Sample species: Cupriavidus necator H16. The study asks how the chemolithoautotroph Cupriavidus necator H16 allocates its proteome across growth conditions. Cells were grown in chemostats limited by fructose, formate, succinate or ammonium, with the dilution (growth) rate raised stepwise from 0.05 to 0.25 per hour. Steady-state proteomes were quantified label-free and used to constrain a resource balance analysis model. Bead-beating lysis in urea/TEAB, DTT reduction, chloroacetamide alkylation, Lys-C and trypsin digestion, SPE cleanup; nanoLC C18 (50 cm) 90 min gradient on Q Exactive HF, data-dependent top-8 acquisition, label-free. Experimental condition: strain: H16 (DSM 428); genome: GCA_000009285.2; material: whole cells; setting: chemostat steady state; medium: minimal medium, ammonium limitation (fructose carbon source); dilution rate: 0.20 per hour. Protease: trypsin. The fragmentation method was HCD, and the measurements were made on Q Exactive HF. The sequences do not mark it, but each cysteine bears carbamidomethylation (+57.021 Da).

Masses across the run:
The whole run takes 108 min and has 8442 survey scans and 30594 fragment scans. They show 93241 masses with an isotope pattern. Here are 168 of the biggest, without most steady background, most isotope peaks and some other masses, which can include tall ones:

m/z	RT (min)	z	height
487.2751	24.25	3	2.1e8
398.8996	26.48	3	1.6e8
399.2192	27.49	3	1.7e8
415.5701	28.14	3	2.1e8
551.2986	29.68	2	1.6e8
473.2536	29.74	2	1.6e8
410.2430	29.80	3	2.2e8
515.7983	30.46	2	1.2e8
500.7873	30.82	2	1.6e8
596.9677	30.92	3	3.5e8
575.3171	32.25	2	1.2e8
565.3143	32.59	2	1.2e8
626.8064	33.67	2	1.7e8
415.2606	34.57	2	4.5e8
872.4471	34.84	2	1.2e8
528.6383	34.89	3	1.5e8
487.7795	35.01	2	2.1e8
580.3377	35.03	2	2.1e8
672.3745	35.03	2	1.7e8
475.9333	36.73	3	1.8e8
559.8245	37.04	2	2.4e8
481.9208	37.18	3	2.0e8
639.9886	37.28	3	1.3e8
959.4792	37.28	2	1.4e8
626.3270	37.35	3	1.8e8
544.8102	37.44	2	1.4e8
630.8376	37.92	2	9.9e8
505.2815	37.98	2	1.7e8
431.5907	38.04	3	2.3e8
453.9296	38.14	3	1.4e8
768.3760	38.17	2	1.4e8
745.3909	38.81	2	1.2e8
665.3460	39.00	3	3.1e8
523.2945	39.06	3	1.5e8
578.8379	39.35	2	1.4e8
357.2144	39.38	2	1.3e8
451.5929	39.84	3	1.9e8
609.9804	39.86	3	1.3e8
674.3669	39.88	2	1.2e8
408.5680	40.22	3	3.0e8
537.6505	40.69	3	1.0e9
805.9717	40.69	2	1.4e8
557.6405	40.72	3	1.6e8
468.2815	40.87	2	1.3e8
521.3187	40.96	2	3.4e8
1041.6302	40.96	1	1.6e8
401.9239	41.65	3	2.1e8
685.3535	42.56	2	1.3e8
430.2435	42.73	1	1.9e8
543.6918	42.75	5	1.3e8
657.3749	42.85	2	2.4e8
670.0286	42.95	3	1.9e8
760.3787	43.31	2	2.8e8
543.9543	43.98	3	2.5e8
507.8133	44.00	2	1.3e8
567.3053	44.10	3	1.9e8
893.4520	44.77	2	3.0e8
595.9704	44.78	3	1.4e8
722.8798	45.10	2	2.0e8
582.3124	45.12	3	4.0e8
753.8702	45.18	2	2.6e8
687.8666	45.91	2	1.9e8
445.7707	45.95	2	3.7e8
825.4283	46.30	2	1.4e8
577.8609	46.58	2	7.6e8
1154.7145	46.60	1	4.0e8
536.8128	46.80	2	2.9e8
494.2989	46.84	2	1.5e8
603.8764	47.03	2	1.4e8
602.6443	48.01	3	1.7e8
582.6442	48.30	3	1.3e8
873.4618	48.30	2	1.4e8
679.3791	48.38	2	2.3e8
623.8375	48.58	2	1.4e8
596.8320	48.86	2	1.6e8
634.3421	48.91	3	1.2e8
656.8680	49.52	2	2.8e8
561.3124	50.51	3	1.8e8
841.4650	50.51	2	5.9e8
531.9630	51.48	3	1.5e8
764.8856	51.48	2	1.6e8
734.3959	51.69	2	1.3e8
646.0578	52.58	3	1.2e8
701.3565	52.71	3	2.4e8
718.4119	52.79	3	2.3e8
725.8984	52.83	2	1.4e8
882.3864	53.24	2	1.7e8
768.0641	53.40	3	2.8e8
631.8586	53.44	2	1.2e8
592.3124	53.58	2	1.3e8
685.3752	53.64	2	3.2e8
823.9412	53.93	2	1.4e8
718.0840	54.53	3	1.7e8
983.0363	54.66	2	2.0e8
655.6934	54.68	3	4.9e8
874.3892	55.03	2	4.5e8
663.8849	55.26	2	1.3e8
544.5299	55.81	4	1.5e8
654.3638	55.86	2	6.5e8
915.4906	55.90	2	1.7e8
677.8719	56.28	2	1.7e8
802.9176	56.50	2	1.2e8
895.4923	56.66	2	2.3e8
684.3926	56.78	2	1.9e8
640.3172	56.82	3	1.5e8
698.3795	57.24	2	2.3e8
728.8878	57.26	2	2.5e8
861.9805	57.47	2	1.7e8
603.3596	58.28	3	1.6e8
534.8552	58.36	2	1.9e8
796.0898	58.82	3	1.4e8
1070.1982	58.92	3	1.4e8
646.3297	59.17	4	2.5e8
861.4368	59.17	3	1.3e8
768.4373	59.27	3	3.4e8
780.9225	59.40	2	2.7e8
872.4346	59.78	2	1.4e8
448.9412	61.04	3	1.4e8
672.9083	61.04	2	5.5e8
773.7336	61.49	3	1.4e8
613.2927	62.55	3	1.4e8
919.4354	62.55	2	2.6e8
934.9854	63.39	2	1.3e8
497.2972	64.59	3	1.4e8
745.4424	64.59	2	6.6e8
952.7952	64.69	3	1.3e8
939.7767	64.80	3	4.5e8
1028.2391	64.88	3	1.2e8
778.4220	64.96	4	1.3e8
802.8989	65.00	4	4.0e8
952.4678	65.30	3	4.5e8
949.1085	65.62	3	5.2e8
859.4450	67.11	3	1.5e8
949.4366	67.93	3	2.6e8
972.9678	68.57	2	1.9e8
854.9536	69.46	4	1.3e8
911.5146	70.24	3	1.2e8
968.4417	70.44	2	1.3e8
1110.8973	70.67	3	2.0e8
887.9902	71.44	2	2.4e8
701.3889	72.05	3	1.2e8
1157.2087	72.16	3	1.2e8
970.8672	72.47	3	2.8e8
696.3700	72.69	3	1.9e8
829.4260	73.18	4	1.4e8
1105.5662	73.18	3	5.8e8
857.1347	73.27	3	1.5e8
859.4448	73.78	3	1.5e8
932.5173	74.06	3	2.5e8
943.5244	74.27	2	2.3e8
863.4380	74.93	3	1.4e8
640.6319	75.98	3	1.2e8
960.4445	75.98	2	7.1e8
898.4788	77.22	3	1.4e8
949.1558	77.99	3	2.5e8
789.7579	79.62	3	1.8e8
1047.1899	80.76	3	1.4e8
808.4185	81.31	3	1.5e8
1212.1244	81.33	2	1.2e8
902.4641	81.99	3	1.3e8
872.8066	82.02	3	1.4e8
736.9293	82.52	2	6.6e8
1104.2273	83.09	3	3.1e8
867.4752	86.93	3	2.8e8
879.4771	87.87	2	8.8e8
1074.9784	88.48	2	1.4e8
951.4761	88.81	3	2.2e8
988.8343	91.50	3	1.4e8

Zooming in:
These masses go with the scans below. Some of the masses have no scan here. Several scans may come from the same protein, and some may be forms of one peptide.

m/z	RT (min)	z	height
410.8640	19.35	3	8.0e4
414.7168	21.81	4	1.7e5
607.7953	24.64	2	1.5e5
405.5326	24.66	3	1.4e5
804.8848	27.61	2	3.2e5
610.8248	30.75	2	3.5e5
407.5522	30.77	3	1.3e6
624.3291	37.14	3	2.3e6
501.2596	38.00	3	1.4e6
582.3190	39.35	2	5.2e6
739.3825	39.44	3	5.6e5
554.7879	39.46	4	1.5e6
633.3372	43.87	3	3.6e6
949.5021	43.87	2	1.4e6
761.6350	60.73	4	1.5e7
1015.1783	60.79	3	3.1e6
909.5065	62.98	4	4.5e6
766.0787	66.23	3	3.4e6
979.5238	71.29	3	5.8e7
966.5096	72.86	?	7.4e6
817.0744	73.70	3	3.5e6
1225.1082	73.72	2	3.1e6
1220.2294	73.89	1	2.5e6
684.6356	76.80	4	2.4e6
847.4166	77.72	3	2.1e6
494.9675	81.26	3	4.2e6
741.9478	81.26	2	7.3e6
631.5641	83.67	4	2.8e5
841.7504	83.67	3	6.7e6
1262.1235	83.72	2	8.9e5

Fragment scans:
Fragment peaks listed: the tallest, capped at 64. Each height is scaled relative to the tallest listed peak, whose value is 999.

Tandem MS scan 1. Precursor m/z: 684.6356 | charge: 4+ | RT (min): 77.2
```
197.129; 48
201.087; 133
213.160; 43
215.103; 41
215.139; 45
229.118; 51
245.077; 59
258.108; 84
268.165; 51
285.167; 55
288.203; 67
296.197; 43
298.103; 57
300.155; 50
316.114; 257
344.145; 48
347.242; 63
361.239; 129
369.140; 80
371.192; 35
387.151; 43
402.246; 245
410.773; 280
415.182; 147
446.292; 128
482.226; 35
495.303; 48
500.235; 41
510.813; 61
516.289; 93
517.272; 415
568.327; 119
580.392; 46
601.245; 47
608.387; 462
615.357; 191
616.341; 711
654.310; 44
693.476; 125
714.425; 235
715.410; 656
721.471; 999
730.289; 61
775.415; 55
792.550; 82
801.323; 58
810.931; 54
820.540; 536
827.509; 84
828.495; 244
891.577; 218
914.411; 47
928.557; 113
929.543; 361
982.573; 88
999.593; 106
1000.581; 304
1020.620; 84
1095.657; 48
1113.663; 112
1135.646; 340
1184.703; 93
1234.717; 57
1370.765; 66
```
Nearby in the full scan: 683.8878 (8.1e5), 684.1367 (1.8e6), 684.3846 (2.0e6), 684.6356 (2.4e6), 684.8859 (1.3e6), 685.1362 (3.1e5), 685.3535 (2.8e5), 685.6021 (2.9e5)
Peak annotations: nothing assigned
Suggested sequence: no reliable match

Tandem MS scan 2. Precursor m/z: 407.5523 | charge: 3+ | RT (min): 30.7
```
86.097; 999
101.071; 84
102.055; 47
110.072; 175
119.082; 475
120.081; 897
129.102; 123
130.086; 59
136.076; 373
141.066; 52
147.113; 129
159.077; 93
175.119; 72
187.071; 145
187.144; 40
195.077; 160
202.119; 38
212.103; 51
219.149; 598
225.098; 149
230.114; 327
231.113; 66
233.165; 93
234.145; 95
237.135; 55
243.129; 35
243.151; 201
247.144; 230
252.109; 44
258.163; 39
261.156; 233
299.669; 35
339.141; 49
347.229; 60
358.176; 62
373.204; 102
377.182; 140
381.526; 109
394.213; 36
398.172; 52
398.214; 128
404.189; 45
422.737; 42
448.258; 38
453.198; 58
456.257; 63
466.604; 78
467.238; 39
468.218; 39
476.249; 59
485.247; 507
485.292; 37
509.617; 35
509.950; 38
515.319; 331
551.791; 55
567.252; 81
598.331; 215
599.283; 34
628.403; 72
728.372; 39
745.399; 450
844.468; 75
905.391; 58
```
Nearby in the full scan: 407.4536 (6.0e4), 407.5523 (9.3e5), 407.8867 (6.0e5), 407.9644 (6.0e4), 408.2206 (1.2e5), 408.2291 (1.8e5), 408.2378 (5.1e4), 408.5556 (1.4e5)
Peak annotations:
- 86.097: immonium L/I
- 101.071: immonium Q
- 110.072: immonium H
- 120.081: immonium F
- 129.102: y1-18
- 130.086: y1-17
- 147.113: y1
- 202.119: a2
- 212.103: b2-18
- 219.149: int(FV-28)
- 225.098: int(SH)
- 230.114: b2
- 243.129: y4(2+)
- 247.144: int(FV)
- 252.109: int(HN)
- 261.156: y2
- 299.669: y5(2+)
- 339.141: int(SHN)
- 373.204: y6(2+)
- 377.182: b3
- 394.213: int(FVF)
- 398.214: y3
- 422.737: y7(2+)
- 448.258: a4
- 467.238: y4-18
- 468.218: y4-17
- 476.249: b4
- 485.247: y4
- 551.791: y9-17(2+)
- 598.331: y5
- 728.372: y6-17
- 745.399: y6
- 844.468: y7
Suggested sequence: TQFVFISHNK 99%

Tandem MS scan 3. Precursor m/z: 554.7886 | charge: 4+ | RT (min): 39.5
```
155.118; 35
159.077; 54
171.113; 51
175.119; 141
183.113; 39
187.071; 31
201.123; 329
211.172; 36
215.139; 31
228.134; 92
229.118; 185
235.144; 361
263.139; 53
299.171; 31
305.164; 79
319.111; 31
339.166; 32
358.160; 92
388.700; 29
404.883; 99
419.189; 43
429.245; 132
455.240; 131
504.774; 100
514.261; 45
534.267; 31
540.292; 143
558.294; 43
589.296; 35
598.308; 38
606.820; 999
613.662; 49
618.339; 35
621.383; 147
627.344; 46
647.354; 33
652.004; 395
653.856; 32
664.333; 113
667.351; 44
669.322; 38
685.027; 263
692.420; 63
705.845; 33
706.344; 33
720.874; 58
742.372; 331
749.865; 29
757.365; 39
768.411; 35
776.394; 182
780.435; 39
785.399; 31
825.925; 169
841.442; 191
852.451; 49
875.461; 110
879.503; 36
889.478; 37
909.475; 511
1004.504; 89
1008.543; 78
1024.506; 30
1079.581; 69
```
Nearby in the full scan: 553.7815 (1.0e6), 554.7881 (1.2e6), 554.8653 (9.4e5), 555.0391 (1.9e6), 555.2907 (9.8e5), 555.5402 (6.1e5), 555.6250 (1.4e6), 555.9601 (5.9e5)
Peak annotations:
- 171.113: int(AV)
- 175.119: y1
- 201.123: int(LD-28)
- 229.118: int(LD)
- 235.144: a2
- 263.139: b2
- 299.171: int(QAV)
- 358.160: int(ELD)
- 388.700: b6(2+)
- 404.883: y10(3+)
- 419.189: y3
- 514.261: int(DRLE)
- 534.267: b4
- 558.294: y9(2+)
- 589.296: y5
- 598.308: y10-17(2+)
- 606.820: y10(2+)
- 613.662: y15(3+)
- 647.354: b5
- 652.004: y16(3+)
- 664.333: y11(2+)
- 685.027: y17(3+)
- 720.874: y12(2+)
- 776.394: b6
- 785.399: y13(2+)
- 889.478: b7
- 1004.504: b8
Suggested sequence: YVDRLELDPERLQAVDER 99%

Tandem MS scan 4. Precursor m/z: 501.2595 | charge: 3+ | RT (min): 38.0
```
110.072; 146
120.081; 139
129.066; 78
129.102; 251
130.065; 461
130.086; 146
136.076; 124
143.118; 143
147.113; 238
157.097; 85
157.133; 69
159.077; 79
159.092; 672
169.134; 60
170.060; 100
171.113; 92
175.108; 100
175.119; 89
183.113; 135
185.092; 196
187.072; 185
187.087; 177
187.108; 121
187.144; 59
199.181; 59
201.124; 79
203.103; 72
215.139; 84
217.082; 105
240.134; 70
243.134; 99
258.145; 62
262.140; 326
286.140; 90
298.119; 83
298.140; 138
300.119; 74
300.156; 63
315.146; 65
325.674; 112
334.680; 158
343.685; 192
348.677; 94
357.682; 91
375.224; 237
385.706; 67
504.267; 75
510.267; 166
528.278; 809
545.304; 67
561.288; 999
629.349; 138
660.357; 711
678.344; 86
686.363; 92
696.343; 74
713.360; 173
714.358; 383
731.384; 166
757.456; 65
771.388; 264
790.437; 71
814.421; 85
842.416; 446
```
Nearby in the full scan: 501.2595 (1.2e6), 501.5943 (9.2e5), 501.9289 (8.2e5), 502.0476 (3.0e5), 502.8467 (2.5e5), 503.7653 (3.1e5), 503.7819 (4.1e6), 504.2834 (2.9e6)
Peak annotations:
- 129.102: y1-18
- 130.086: y1-17
- 147.113: y1
- 157.097: int(VG)
- 159.077: int(GE-28)
- 159.092: immonium W
- 187.072: int(GE)
- 215.139: int(LE-28)
- 243.134: int(LE)
- 262.140: y2
- 286.140: int(VGE)
- 300.156: int(GEL)
- 315.146: int(WQ)
- 348.677: b5-18(2+)
- 357.682: b5(2+)
- 375.224: y3
- 385.706: y7-18(2+)
- 504.267: y4
- 510.267: b4-18
- 528.278: b4
- 561.288: y5
- 660.357: y6
- 686.363: a5
- 696.343: b5-18
- 714.358: b5
- 771.388: y7-17
- 814.421: a6
- 842.416: b6
Suggested sequence: ERLEWQVGELDK 99%

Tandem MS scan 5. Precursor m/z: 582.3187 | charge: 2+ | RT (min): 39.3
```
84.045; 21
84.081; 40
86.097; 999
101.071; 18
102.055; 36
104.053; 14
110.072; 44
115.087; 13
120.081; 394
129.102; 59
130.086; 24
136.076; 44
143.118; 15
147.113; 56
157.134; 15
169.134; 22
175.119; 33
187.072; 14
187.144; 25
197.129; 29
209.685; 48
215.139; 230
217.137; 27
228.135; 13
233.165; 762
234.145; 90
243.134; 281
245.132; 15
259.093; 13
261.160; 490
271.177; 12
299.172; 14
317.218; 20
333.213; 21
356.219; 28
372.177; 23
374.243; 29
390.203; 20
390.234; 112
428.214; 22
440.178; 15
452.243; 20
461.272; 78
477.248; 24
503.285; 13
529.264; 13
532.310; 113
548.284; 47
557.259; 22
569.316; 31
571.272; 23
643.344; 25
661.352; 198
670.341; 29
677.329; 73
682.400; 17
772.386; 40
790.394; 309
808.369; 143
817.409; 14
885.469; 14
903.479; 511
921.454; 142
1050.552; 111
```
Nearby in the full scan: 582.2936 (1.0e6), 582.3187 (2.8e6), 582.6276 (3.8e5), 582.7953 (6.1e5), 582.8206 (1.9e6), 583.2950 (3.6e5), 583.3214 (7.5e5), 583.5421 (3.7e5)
Peak annotations:
- 84.045: immonium E-18
- 84.081: immonium K-17
- 86.097: immonium L/I
- 102.055: immonium E
- 120.081: immonium F
- 129.102: y1-18
- 130.086: y1-17
- 147.113: y1
- 228.135: int(AGV)
- 233.165: a2
- 234.145: y2
- 259.093: int(EE)
- 261.160: b2
- 299.172: int(AAGV)
- 333.213: y3
- 372.177: int(LEE)
- 374.243: b3
- 390.203: int(FLE)
- 390.234: y4
- 452.243: y9(2+)
- 461.272: y5
- 503.285: b4
- 532.310: y6
- 643.344: y7-18
- 661.352: y7
- 772.386: y8-18
- 790.394: y8
- 885.469: y9-18
- 903.479: y9
- 1050.552: y10
Suggested sequence: IFLEEAAGVSK 99%
Likely interfering peptide: LEIMEACGIK (2+, m/z 582.29): b2 243.134, y3 317.218, b3 356.219, y4 477.248, y5 548.284, y6 677.329, y7 808.369, y8 921.454

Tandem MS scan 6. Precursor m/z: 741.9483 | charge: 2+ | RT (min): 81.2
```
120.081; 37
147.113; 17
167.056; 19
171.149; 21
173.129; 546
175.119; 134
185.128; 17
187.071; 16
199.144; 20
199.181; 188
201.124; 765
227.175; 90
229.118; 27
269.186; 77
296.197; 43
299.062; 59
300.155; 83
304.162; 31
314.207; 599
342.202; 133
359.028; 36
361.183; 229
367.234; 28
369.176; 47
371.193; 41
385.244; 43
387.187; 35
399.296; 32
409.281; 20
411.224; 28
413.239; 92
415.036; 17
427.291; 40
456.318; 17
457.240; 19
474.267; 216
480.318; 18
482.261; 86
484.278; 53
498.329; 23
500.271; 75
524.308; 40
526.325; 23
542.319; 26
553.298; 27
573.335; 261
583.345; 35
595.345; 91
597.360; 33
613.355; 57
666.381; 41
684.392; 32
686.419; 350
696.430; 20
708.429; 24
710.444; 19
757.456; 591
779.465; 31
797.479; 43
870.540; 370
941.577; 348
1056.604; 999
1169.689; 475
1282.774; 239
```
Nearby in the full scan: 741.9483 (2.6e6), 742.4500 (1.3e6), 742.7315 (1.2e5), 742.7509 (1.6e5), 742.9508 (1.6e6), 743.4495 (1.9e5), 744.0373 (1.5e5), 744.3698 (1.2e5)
Peak annotations:
- 173.129: a2
- 175.119: y1
- 185.128: int(AL)
- 187.071: int(DA)
- 199.181: int(IL-28)
- 201.124: b2
- 227.175: int(IL)
- 229.118: int(ID)
- 296.197: b3-18
- 300.155: int(IDA)
- 304.162: y2
- 314.207: b3
- 342.202: int(LID)
- 361.183: y3
- 371.193: int(DALA)
- 399.296: a4
- 409.281: b4-18
- 413.239: int(LIDA)
- 427.291: b4
- 457.240: y4-17
- 474.267: y4
- 524.308: b5-18
- 542.319: b5
- 573.335: y5
- 595.345: b6-18
- 613.355: b6
- 686.419: y6
- 708.429: b7-18
- 757.456: y7
- 779.465: b8-18
- 797.479: b8
- 870.540: y8
- 941.577: y9
- 1056.604: y10
- 1169.689: y11
- 1282.774: y12
Suggested sequence: SILIDALALVLGER 99%

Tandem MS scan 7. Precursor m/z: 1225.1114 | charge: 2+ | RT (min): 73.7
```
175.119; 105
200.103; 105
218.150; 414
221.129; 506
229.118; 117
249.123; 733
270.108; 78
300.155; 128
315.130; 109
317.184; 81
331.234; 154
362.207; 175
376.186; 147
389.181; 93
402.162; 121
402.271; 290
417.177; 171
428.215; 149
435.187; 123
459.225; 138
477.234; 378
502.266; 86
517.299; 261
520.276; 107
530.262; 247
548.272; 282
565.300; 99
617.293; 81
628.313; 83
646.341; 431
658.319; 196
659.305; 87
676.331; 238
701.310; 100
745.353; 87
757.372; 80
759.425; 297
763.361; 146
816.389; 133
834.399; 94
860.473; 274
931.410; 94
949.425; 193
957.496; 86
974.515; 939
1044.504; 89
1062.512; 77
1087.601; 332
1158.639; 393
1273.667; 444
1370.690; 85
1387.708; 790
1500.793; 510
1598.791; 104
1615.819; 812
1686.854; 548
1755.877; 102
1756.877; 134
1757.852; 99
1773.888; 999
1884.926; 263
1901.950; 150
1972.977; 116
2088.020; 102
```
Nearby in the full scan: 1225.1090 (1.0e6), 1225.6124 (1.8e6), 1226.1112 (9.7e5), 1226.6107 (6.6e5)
Peak annotations:
- 200.103: int(AQ)
- 218.150: y2
- 221.129: a2
- 229.118: int(LD)
- 249.123: b2
- 300.155: int(LDA)
- 315.130: int(DAQ)
- 331.234: y3
- 362.207: b3
- 376.186: int(FLD)
- 402.162: int(DAQS)
- 402.271: y4
- 428.215: int(LDAQ)
- 459.225: b4-18
- 477.234: b4
- 517.299: y5
- 520.276: a5
- 530.262: b5-18
- 548.272: b5
- 646.341: y6
- 658.319: b6-18
- 659.305: b6-17
- 676.331: b6
- 745.353: b7-18
- 759.425: y7
- 763.361: b7
- 816.389: b8-18
- 834.399: b8
- 860.473: y8
- 931.410: b9-18
- 949.425: b9
- 957.496: y9-17
- 974.515: y9
- 1044.504: y20(2+)
- 1062.512: b10
- 1087.601: y10
- 1158.639: y11
- 1273.667: y12
- 1370.690: y13-17
- 1387.708: y13
- 1500.793: y14
- 1598.791: y15-17
- 1615.819: y15
- 1686.854: y16
- 1755.877: y17-18
- 1756.877: y17-18 M+1
- 1773.888: y17
- 1884.926: y18-17
- 1901.950: y18
- 1972.977: y19
- 2088.020: y20
Suggested sequence: TFLDAQSADLNDAINTLEDAIAK 99%

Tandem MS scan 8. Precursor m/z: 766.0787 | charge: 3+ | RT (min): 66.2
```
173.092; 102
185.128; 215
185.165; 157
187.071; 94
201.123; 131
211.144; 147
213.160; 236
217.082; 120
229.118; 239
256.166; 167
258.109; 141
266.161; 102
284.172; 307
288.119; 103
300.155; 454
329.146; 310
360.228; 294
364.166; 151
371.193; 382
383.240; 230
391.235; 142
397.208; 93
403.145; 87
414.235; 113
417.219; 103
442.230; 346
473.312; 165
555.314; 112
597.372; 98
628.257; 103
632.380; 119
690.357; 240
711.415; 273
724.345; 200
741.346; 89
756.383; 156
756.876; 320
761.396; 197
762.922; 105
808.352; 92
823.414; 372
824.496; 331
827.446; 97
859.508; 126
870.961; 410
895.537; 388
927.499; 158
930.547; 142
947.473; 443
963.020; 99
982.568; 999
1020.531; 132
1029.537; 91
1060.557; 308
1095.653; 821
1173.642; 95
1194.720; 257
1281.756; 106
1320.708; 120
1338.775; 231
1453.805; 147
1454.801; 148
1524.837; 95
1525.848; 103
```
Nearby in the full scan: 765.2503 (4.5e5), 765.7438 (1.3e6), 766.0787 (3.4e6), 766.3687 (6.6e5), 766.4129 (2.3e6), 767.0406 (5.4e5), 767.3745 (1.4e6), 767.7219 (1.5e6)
Peak annotations:
- 185.128: int(AL)
- 185.165: int(VL-28)
- 187.071: int(DA)
- 201.123: int(LS)
- 213.160: int(VL)
- 217.082: int(SE)
- 229.118: int(LD)
- 256.166: b3
- 266.161: y2-18
- 284.172: y2
- 288.119: int(SEA)
- 300.155: int(ALD)
- 371.193: b4
- 383.240: y3
- 403.145: int(SEAD)
- 414.235: a5
- 442.230: b5
- 555.314: b6
- 597.372: y5
- 632.380: y12-18(2+)
- 711.415: y6
- 762.922: y15(2+)
- 824.496: y7
- 827.446: y16(2+)
- 870.961: y17(2+)
- 895.537: y8
- 927.499: y18(2+)
- 963.020: y19(2+)
- 982.568: y9
- 1020.531: y20(2+)
- 1095.653: y10
- 1194.720: y11
- 1281.756: y12
- 1338.775: y13
- 1453.805: y14
- 1454.801: y14 M+1
- 1524.837: y15
- 1525.848: y15 M+1
Suggested sequence: AALDALSEADGSVLSALNTIVHK picked at isotope +1 99%

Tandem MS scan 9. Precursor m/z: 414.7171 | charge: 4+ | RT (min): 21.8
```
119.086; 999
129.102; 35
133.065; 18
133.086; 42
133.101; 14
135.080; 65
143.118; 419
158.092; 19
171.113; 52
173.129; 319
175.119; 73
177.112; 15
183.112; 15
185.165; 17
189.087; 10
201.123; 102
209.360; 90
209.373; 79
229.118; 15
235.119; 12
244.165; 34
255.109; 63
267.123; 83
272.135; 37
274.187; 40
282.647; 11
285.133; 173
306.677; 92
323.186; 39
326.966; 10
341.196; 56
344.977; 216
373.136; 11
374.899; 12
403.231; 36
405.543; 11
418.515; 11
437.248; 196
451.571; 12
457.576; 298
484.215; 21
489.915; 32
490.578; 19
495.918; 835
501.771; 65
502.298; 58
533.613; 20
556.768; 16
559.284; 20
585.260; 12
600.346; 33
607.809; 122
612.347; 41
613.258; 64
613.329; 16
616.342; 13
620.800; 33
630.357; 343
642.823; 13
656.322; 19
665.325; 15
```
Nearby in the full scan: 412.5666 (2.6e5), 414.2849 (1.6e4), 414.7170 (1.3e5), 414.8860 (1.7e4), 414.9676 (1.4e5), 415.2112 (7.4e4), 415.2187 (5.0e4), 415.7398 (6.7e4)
Peak annotations:
- 143.118: a2
- 158.092: y1-17
- 171.113: b2
- 175.119: y1
- 405.543: y10(3+)
- 437.248: y7(2+)
- 457.576: y11(3+)
- 484.215: int(DRPD)
- 495.918: y12(3+)
- 501.771: y8(2+)
- 533.613: y13(3+)
- 559.284: y9(2+)
- 607.809: y10(2+)
- 616.342: y5
Suggested sequence: GLDRPDETRLEQAR 99%

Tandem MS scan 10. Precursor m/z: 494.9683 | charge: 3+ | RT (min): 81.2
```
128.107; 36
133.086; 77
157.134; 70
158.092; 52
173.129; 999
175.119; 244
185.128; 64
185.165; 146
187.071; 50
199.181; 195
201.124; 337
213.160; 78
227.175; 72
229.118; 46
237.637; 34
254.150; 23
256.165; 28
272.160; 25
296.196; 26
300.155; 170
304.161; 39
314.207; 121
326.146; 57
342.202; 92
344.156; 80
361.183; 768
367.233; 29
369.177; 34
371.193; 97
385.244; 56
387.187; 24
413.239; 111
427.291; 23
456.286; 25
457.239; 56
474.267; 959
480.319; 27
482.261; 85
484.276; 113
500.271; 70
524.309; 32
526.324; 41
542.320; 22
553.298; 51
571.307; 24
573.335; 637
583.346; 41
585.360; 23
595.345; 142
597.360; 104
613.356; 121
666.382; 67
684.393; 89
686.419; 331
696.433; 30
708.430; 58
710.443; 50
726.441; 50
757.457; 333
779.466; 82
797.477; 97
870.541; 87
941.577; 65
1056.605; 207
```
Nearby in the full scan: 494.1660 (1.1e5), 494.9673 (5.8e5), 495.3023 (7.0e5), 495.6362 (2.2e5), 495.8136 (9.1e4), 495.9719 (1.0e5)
Same neutral mass as scan 6, at another charge and at about the same time. Shared peaks include that scan's y3, y4, y5, y6, y7, y8, y9 and y10.
Peak annotations:
- 157.134: int(AL-28)
- 158.092: y1-17
- 173.129: a2
- 175.119: y1
- 185.128: int(AL)
- 185.165: int(LV-28)
- 187.071: int(DA)
- 199.181: int(IL-28)
- 201.124: b2
- 213.160: int(LV)
- 227.175: int(IL)
- 229.118: int(ID)
- 237.637: y4(2+)
- 256.165: int(ALA)
- 296.196: b3-18
- 300.155: int(IDA)
- 304.161: y2
- 314.207: b3
- 342.202: int(LID)
- 344.156: y3-17
- 361.183: y3
- 371.193: int(DALA)
- 413.239: int(LIDA)
- 427.291: b4
- 457.239: y4-17
- 474.267: y4
- 524.309: b5-18
- 542.320: b5
- 573.335: y5
- 585.360: a6
- 595.345: b6-18
- 613.356: b6
- 686.419: y6
- 708.430: b7-18
- 726.441: b7
- 757.457: y7
- 779.466: b8-18
- 797.477: b8
- 870.541: y8
- 941.577: y9
- 1056.605: y10
Suggested sequence: SILIDALALVLGER 99%

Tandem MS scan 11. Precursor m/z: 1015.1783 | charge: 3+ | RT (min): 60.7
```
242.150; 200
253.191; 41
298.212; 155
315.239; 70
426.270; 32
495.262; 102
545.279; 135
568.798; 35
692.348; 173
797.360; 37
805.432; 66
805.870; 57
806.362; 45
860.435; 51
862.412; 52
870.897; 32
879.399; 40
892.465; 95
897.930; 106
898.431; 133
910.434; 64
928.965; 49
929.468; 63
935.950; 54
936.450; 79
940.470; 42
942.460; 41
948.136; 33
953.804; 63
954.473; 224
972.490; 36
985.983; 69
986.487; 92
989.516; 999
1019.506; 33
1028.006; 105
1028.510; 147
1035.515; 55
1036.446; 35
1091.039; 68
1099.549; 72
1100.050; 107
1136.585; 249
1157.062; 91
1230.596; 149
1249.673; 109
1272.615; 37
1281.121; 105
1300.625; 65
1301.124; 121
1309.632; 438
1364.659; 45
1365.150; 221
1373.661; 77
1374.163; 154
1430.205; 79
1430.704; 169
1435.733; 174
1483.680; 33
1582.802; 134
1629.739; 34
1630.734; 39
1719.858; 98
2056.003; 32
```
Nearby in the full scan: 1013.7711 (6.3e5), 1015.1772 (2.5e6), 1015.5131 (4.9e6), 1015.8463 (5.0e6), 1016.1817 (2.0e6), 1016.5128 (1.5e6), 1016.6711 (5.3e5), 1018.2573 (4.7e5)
Peak annotations:
- 242.150: int(LQ)
- 298.212: b3
- 426.270: b4
- 495.262: y10(2+)
- 545.279: y6
- 568.798: y11(2+)
- 692.348: y7
- 805.432: y8
- 860.435: y16(2+)
- 892.465: y9
- 897.930: b16(2+)
- 898.431: b16(2+) M+1
- 928.965: y17(2+)
- 929.468: y17(2+) M+1
- 953.804: y26(3+)
- 954.473: b17(2+)
- 972.490: y10-17
- 985.983: y18(2+)
- 986.487: y18(2+) M+1
- 989.516: y10
- 1028.006: b18(2+)
- 1028.510: b18(2+) M+1
- 1035.515: y19(2+)
- 1091.039: y20-17(2+)
- 1099.549: y20(2+)
- 1100.050: y20(2+) M+1
- 1136.585: y11
- 1157.062: y21(2+)
- 1230.596: y22(2+)
- 1249.673: y12
- 1272.615: y23-17(2+)
- 1281.121: y23(2+)
- 1300.625: y24-18(2+)
- 1301.124: y24-17(2+)
- 1309.632: y24(2+)
- 1364.659: y25-18(2+)
- 1365.150: y25-17(2+)
- 1373.661: y25(2+)
- 1374.163: y25(2+) M+1
- 1430.205: y26(2+)
- 1430.704: y26(2+) M+1
- 1435.733: y14
- 1582.802: y15
- 1719.858: y16
Suggested sequence: ALLQGTFDQVNHHFGELFPSLFGGGQAR 99%

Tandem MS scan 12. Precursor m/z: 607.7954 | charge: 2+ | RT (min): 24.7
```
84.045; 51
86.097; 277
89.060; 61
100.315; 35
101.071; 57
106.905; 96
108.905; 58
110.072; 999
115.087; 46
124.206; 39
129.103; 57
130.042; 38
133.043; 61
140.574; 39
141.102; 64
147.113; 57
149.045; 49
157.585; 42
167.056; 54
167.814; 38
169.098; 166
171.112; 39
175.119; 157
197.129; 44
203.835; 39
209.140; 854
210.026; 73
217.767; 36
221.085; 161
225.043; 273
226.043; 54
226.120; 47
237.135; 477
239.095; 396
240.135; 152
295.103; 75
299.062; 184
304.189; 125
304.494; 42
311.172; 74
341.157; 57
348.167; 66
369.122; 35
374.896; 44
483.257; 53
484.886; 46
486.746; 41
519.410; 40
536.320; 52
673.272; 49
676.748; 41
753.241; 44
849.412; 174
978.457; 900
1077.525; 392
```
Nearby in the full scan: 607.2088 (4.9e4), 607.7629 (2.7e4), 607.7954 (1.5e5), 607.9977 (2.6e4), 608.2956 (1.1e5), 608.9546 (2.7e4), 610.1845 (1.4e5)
Peak annotations:
- 84.045: immonium E-18
- 86.097: immonium L/I
- 110.072: immonium H
- 175.119: y1
- 209.140: a2
- 237.135: b2
- 348.167: b3-18
- 849.412: y7
- 978.457: y8
- 1077.525: y9
Suggested sequence: HVEAELETMR 90%

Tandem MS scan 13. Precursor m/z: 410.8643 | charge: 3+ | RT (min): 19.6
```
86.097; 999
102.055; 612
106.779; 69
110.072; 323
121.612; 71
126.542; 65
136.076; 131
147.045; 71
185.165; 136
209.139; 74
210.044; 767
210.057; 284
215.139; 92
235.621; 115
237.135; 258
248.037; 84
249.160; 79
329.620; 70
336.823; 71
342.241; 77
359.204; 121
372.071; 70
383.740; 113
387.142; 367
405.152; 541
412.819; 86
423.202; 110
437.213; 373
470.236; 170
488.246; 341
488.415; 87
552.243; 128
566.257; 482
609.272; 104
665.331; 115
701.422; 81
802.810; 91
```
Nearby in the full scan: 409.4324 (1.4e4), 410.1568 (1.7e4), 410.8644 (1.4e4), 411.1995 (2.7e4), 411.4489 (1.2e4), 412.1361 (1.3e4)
Peak annotations:
- 86.097: immonium L/I
- 102.055: immonium E
- 110.072: immonium H
- 209.139: a2
- 237.135: b2
- 359.204: y3-64
- 423.202: y3
- 437.213: b4
- 488.246: y4-64
- 552.243: y4
- 566.257: b5
- 665.331: y5
Suggested sequence: HVEAELETM(+15.99)R 99%

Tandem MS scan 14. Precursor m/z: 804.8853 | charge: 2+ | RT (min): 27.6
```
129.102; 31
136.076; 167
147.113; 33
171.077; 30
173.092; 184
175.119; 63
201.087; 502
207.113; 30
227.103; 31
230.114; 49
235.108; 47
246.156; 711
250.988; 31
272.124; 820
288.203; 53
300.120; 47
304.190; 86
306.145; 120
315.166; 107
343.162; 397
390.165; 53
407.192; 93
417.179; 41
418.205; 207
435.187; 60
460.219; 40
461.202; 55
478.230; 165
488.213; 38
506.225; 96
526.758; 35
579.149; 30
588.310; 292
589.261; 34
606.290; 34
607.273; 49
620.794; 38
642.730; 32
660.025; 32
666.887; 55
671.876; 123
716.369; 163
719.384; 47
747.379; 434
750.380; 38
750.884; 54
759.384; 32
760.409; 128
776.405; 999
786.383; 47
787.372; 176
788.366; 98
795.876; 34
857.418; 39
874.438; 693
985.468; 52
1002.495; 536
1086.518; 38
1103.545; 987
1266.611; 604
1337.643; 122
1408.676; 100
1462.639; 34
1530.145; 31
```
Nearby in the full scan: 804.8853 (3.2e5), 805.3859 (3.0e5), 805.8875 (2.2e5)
Peak annotations:
- 136.076: immonium Y
- 173.092: a2
- 175.119: y1
- 201.087: b2
- 207.113: int(AY-28)
- 230.114: int(TQ)
- 235.108: int(AY)
- 246.156: y2
- 272.124: b3
- 306.145: int(AAY)
- 315.166: a4
- 343.162: b4
- 407.192: int(AAYT)
- 418.205: y4
- 435.187: int(EAAY)
- 478.230: a5
- 488.213: b5-18
- 506.225: b5
- 588.310: y6
- 589.261: b6-18
- 607.273: b6
- 716.369: y7
- 795.876: parent-18(2+)
- 857.418: y9-17
- 874.438: y9
- 985.468: y10-17
- 1002.495: y10
- 1086.518: y11-17
- 1103.545: y11
- 1266.611: y12
- 1337.643: y13
- 1408.676: y14
Suggested sequence: AEAAYTQASQGLGDAR 99%

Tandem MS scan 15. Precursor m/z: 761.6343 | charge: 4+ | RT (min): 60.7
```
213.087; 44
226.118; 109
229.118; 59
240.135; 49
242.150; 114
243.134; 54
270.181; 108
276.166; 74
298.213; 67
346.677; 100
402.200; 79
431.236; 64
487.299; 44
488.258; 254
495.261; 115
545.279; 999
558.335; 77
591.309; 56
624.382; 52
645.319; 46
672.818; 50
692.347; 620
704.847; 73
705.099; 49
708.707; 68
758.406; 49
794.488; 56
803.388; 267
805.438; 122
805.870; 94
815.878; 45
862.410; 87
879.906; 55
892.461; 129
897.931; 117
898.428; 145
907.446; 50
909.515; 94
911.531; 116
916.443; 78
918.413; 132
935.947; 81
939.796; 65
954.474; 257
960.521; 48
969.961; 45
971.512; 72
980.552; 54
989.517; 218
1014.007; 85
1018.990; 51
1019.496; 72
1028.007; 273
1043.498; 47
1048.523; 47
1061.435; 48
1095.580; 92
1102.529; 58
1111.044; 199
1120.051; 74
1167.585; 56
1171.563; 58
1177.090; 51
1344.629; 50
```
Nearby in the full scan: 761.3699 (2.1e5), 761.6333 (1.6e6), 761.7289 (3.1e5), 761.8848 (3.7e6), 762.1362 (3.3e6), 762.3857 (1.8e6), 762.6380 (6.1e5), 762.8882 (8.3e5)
Same neutral mass as scan 11, in a different charge state and at about the same time. The peaks in common include scan 11's b17(2+), b18(2+), y6, y7, y8, y9, y10 and y10(2+).
Peak annotations:
- 242.150: int(LQ)
- 243.134: int(EL)
- 298.213: b3
- 346.677: y7(2+)
- 431.236: y4
- 488.258: y5
- 495.261: y10(2+)
- 545.279: y6
- 692.347: y7
- 805.438: y8
- 892.461: y9
- 897.931: b16(2+)
- 898.428: b16(2+) M+1
- 954.474: b17(2+)
- 971.512: y10-18
- 989.517: y10
- 1019.496: b18-17(2+)
- 1028.007: b18(2+)
- 1111.044: b20-18(2+)
- 1120.051: b20(2+)
- 1167.585: b21-18(2+)
Suggested sequence: ALLQGTFDQVNHHFGELFPSLFGGGQAR 90%

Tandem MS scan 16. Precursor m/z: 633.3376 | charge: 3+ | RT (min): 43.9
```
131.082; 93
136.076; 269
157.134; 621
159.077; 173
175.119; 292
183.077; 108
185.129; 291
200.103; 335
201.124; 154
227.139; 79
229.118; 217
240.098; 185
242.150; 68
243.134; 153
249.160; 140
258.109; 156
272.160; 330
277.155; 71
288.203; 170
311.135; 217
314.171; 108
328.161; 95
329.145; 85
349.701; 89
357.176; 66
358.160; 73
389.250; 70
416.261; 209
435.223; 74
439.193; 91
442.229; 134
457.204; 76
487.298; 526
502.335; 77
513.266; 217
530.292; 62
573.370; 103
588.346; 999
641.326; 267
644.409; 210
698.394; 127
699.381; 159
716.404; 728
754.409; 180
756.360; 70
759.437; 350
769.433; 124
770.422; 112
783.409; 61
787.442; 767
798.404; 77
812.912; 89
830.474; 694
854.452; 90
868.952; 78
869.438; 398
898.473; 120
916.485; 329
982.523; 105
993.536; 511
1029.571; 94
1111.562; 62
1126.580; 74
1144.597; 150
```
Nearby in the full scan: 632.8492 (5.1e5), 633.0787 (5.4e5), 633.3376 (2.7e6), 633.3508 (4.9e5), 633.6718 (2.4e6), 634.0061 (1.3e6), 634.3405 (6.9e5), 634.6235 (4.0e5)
Peak annotations:
- 157.134: a2
- 175.119: y1
- 185.129: b2
- 200.103: int(QA)
- 201.124: int(ID-28)
- 229.118: int(ID)
- 240.098: int(EQ-18)
- 242.150: int(QI)
- 243.134: int(IE)
- 258.109: int(EQ)
- 288.203: y2
- 311.135: int(EQA-18)
- 314.171: b3
- 328.161: int(QAQ)
- 329.145: int(EQA)
- 349.701: y6-18(2+)
- 357.176: int(QID)
- 358.160: int(DLE)
- 416.261: y3
- 442.229: b4
- 457.204: int(EQAQ)
- 487.298: y4
- 513.266: b5
- 588.346: y5
- 641.326: b6
- 698.394: y6-18
- 699.381: y6-17
- 716.404: y6
- 754.409: b7
- 769.433: y7-18
- 770.422: y7-17
- 787.442: y7
- 869.438: b8
- 898.473: y8-18
- 916.485: y8
- 982.523: b9
- 1029.571: y9
- 1111.562: b10
- 1126.580: y10-18
- 1144.597: y10
Suggested sequence: AIEQAQIDLEAQTAQLR 99%
Likely interfering peptide: SALYADAALTIR (2+, m/z 632.85): b2 159.077, b3 272.160, y3 389.250, b4 435.223, y4 502.335, y5 573.370, y6 644.409, y7 759.437, y8 830.474, y9 993.536

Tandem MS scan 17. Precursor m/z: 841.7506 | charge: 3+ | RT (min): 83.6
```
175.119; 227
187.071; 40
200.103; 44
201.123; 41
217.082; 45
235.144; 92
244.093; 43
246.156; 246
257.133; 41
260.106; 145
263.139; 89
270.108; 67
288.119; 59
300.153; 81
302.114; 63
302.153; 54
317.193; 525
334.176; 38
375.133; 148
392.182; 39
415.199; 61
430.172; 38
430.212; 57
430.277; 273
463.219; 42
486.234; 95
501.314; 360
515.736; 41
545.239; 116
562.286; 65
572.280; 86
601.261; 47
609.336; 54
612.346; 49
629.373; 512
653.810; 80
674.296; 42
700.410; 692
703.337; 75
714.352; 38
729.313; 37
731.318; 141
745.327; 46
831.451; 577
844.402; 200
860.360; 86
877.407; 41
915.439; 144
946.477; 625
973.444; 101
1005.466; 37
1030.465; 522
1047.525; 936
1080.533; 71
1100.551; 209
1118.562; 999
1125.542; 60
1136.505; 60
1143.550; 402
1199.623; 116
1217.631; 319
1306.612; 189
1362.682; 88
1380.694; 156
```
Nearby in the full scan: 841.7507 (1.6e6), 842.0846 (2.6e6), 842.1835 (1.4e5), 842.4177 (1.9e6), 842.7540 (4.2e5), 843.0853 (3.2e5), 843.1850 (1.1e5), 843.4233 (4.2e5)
Peak annotations:
- 175.119: y1
- 187.071: int(AD)
- 200.103: int(AQ)
- 217.082: int(TD)
- 235.144: int(YV-28)
- 244.093: int(QD)
- 246.156: y2
- 260.106: int(MQ)
- 263.139: int(YV)
- 270.108: int(ATD-18)
- 288.119: int(ATD)
- 300.153: int(LAD)
- 302.114: int(DW)
- 302.153: b3
- 317.193: y3
- 334.176: int(YVA)
- 375.133: int(MQD)
- 392.182: int(DIY)
- 415.199: int(DWL)
- 430.172: int(QDW)
- 430.212: b4
- 430.277: y4
- 463.219: int(ADIY)
- 486.234: int(DWLA)
- 501.314: y5
- 545.239: b5
- 612.346: y6-17
- 629.373: y6
- 700.410: y7
- 731.318: b6
- 831.451: y8
- 844.402: b7
- 915.439: b8
- 946.477: y9
- 1030.465: b9
- 1047.525: y10
- 1100.551: y11-18
- 1118.562: y11
- 1125.542: b10-18
- 1143.550: b10
- 1199.623: y12-18
- 1217.631: y12
- 1306.612: b11
- 1362.682: y13-18
- 1380.694: y13
Suggested sequence: AVMQDWLADIYVATDMAQALAAR 99%

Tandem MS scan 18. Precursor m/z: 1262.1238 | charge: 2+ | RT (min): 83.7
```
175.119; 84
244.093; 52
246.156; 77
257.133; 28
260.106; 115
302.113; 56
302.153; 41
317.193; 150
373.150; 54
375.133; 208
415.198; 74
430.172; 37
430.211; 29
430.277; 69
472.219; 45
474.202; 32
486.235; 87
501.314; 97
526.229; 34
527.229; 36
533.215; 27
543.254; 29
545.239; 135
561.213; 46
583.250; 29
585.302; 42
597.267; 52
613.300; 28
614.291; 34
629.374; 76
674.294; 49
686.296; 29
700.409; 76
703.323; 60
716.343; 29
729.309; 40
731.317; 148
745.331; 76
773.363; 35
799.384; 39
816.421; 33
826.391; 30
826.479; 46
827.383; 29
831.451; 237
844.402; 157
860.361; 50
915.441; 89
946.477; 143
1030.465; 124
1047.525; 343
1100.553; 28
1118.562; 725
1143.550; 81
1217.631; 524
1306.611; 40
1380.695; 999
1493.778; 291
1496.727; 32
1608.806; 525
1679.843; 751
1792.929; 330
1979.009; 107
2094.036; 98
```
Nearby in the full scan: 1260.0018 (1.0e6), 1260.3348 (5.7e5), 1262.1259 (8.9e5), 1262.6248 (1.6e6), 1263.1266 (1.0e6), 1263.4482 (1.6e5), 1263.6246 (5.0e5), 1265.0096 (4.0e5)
Same neutral mass as scan 17, in a different charge state and at about the same time. The peaks in common include scan 17's y6, y7, y8, y9, y10, y11, y12 and y13.
Peak annotations:
- 175.119: y1
- 244.093: int(QD)
- 246.156: y2
- 260.106: int(MQ)
- 302.113: int(DW)
- 302.153: b3
- 317.193: y3
- 375.133: int(MQD)
- 415.198: int(DWL)
- 430.172: int(QDW)
- 430.211: b4
- 430.277: y4
- 474.202: int(VMQD)
- 486.235: int(DWLA)
- 501.314: y5
- 527.229: b5-18
- 543.254: int(QDWL)
- 545.239: b5
- 561.213: int(MQDW)
- 629.374: y6
- 700.409: y7
- 703.323: a6
- 731.317: b6
- 826.391: b7-18
- 827.383: b7-17
- 831.451: y8
- 844.402: b7
- 915.441: b8
- 946.477: y9
- 1030.465: b9
- 1047.525: y10
- 1100.553: y11-18
- 1118.562: y11
- 1143.550: b10
- 1217.631: y12
- 1306.611: b11
- 1380.695: y13
- 1493.778: y14
- 1608.806: y15
- 1679.843: y16
- 1792.929: y17
- 1979.009: y18
- 2094.036: y19
Suggested sequence: AVMQDWLADIYVATDMAQALAAR 99%

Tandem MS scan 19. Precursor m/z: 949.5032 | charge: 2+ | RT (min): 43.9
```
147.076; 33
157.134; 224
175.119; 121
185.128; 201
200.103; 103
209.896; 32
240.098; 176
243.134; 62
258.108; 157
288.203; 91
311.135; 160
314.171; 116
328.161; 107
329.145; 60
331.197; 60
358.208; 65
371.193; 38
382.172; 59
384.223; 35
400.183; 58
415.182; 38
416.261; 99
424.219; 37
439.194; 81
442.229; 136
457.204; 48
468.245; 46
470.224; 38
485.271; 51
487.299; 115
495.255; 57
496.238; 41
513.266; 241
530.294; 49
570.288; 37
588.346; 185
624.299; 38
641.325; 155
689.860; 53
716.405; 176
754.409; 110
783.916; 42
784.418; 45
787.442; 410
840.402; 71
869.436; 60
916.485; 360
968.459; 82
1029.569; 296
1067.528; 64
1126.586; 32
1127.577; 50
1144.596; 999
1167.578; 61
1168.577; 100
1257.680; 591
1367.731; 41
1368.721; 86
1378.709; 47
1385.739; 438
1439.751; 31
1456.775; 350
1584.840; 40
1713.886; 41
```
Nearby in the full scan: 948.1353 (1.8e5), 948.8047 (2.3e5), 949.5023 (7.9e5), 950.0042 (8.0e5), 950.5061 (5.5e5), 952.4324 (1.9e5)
Same neutral mass as scan 16, at another charge and at about the same time. Shared peaks include that scan's y3, y4, y5, y6, y7, y8, y9 and y10.
Peak annotations:
- 157.134: a2
- 175.119: y1
- 185.128: b2
- 200.103: int(QA)
- 240.098: int(EQ-18)
- 243.134: int(IE)
- 258.108: int(EQ)
- 288.203: y2
- 311.135: int(EQA-18)
- 314.171: b3
- 328.161: int(QAQ)
- 329.145: int(EQA)
- 371.193: int(IEQ)
- 416.261: y3
- 424.219: b4-18
- 442.229: b4
- 457.204: int(EQAQ)
- 485.271: a5
- 487.299: y4
- 495.255: b5-18
- 496.238: b5-17
- 513.266: b5
- 588.346: y5
- 624.299: b6-17
- 641.325: b6
- 716.405: y6
- 754.409: b7
- 783.916: y14-18(2+)
- 784.418: y14-18(2+) M+1
- 787.442: y7
- 869.436: b8
- 916.485: y8
- 1029.569: y9
- 1126.586: y10-18
- 1127.577: y10-17
- 1144.596: y10
- 1257.680: y11
- 1367.731: y12-18
- 1368.721: y12-17
- 1385.739: y12
- 1439.751: y13-17
- 1456.775: y13
- 1584.840: y14
- 1713.886: y15
Suggested sequence: AIEQAQIDLEAQTAQLR 99%

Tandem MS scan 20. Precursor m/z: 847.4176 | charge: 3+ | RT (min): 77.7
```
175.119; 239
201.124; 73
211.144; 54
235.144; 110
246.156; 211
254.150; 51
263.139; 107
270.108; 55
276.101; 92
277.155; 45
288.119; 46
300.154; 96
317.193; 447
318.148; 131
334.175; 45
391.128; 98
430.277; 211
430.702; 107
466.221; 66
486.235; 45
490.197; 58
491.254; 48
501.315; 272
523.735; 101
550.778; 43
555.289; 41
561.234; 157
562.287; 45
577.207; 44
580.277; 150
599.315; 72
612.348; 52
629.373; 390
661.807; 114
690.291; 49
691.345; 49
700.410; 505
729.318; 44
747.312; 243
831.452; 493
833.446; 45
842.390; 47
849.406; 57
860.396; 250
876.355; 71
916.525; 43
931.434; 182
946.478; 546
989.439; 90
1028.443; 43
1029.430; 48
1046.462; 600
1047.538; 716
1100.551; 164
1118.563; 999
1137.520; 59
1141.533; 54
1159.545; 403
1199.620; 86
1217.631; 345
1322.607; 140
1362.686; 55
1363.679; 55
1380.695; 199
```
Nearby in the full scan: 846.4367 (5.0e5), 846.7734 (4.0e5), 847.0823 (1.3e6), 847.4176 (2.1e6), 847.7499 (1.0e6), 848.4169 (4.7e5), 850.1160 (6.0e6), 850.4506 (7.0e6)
Peak annotations:
- 175.119: y1
- 235.144: int(YV-28)
- 246.156: y2
- 254.150: b3-64
- 263.139: int(YV)
- 270.108: int(ATD-18)
- 276.101: int(M(+15.99)Q)
- 277.155: int(IY)
- 288.119: int(ATD)
- 300.154: int(LAD)
- 317.193: y3
- 318.148: b3
- 334.175: int(YVA)
- 391.128: int(M(+15.99)QD)
- 430.277: y4
- 486.235: int(DWLA)
- 490.197: int(VM(+15.99)QD)
- 501.315: y5
- 550.778: y11-18(2+)
- 561.234: b5
- 577.207: int(M(+15.99)QDW)
- 612.348: y6-17
- 629.373: y6
- 700.410: y7
- 747.312: b6
- 831.452: y8
- 842.390: b7-18
- 860.396: b7
- 931.434: b8
- 946.478: y9
- 1028.443: b9-18
- 1029.430: b9-17
- 1046.462: b9
- 1100.551: y11-18
- 1118.563: y11
- 1141.533: b10-18
- 1159.545: b10
- 1199.620: y12-18
- 1217.631: y12
- 1322.607: b11
- 1362.686: y13-18
- 1363.679: y13-17
- 1380.695: y13
Suggested sequence: AVM(+15.99)QDWLADIYVATDMAQALAAR picked at isotope +1 99%

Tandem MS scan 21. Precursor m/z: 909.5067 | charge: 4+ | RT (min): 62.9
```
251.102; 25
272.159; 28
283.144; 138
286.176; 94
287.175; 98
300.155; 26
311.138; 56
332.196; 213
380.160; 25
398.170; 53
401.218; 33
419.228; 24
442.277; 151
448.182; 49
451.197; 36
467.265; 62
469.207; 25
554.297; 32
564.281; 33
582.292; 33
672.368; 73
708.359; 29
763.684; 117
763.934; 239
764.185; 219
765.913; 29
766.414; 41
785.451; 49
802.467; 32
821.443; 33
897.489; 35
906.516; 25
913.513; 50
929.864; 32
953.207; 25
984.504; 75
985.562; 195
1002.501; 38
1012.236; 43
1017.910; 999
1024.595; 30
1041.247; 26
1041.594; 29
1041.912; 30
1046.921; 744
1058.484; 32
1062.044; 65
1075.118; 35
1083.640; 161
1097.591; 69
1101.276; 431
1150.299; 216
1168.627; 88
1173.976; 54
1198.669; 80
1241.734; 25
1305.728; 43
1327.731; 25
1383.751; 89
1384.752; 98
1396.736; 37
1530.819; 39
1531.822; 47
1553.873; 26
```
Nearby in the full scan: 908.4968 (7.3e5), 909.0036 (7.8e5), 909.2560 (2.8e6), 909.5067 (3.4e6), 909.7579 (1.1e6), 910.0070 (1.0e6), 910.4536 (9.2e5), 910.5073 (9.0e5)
Peak annotations:
- 251.102: int(YS)
- 283.144: int(FY-28)
- 311.138: int(FY)
- 332.196: b3
- 380.160: int(FYS-18)
- 398.170: int(FYS)
- 442.277: y4
- 469.207: int(AFYS)
- 554.297: y5-17
- 564.281: b5-18
- 582.292: b5
- 672.368: y6
- 785.451: y7
- 913.513: y8
- 953.207: y27(3+)
- 985.562: y28(3+)
- 1017.910: y29(3+)
- 1024.595: y19(2+)
- 1046.921: y30(3+)
- 1075.118: y20(2+)
- 1101.276: y31(3+)
- 1150.299: y32(3+)
- 1173.976: y33(3+)
- 1553.873: y14
Suggested sequence: LAFYSPPAAARPLETPAGLRPLMSLVQITEPGIR picked at isotope +2 90%

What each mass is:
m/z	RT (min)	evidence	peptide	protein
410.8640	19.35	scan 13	HVEAELETM(+15.99)R	smc
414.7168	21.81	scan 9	GLDRPDETRLEQAR	smc
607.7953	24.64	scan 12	HVEAELETMR	smc
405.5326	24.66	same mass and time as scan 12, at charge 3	HVEAELETMR	smc
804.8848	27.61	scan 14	AEAAYTQASQGLGDAR	smc
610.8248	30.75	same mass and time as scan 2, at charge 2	TQFVFISHNK	smc
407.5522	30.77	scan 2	TQFVFISHNK	smc
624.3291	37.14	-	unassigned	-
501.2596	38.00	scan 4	ERLEWQVGELDK	recN
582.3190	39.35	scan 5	IFLEEAAGVSK	smc
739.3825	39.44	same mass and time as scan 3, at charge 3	YVDRLELDPERLQAVDER	recN
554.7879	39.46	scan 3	YVDRLELDPERLQAVDER	recN
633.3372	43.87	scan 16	AIEQAQIDLEAQTAQLR	smc
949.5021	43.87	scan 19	AIEQAQIDLEAQTAQLR	smc
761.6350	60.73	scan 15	ALLQGTFDQVNHHFGELFPSLFGGGQAR	smc
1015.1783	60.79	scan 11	ALLQGTFDQVNHHFGELFPSLFGGGQAR	smc
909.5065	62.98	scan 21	LAFYSPPAAARPLETPAGLRPLMSLVQITEPGIR picked at isotope +2	smc
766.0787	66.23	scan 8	AALDALSEADGSVLSALNTIVHK picked at isotope +1	recN
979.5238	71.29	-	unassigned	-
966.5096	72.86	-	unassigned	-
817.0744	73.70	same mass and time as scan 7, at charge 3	TFLDAQSADLNDAINTLEDAIAK	smc
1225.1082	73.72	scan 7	TFLDAQSADLNDAINTLEDAIAK	smc
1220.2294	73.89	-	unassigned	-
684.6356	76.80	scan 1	unassigned	-
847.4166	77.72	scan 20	AVM(+15.99)QDWLADIYVATDMAQALAAR picked at isotope +1	smc
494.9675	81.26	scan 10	SILIDALALVLGER	recN
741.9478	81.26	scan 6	SILIDALALVLGER	recN
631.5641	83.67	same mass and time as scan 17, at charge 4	AVMQDWLADIYVATDMAQALAAR	smc
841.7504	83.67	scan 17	AVMQDWLADIYVATDMAQALAAR	smc
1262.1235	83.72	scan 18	AVMQDWLADIYVATDMAQALAAR	smc

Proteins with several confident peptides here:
- Scans 2, 5, 7, 9, 11, 12, 13, 14, 15, 16, 17, 18, 19, 20 and 21: 10 peptides of Chromosome partition protein Smc (smc, Q0KA09). These scans cover residues 162-172, 250-276, 428-441, 569-625, 690-705, 986-1008, 1015-1042 and 1125-1134 of its 1171 residues.
- Scans 3, 4, 6, 8 and 10: 4 peptides of DNA repair protein RecN (recN, Q0KCJ9). These scans cover residues 36-49, 191-202, 232-254 and 289-306 of its 584 residues.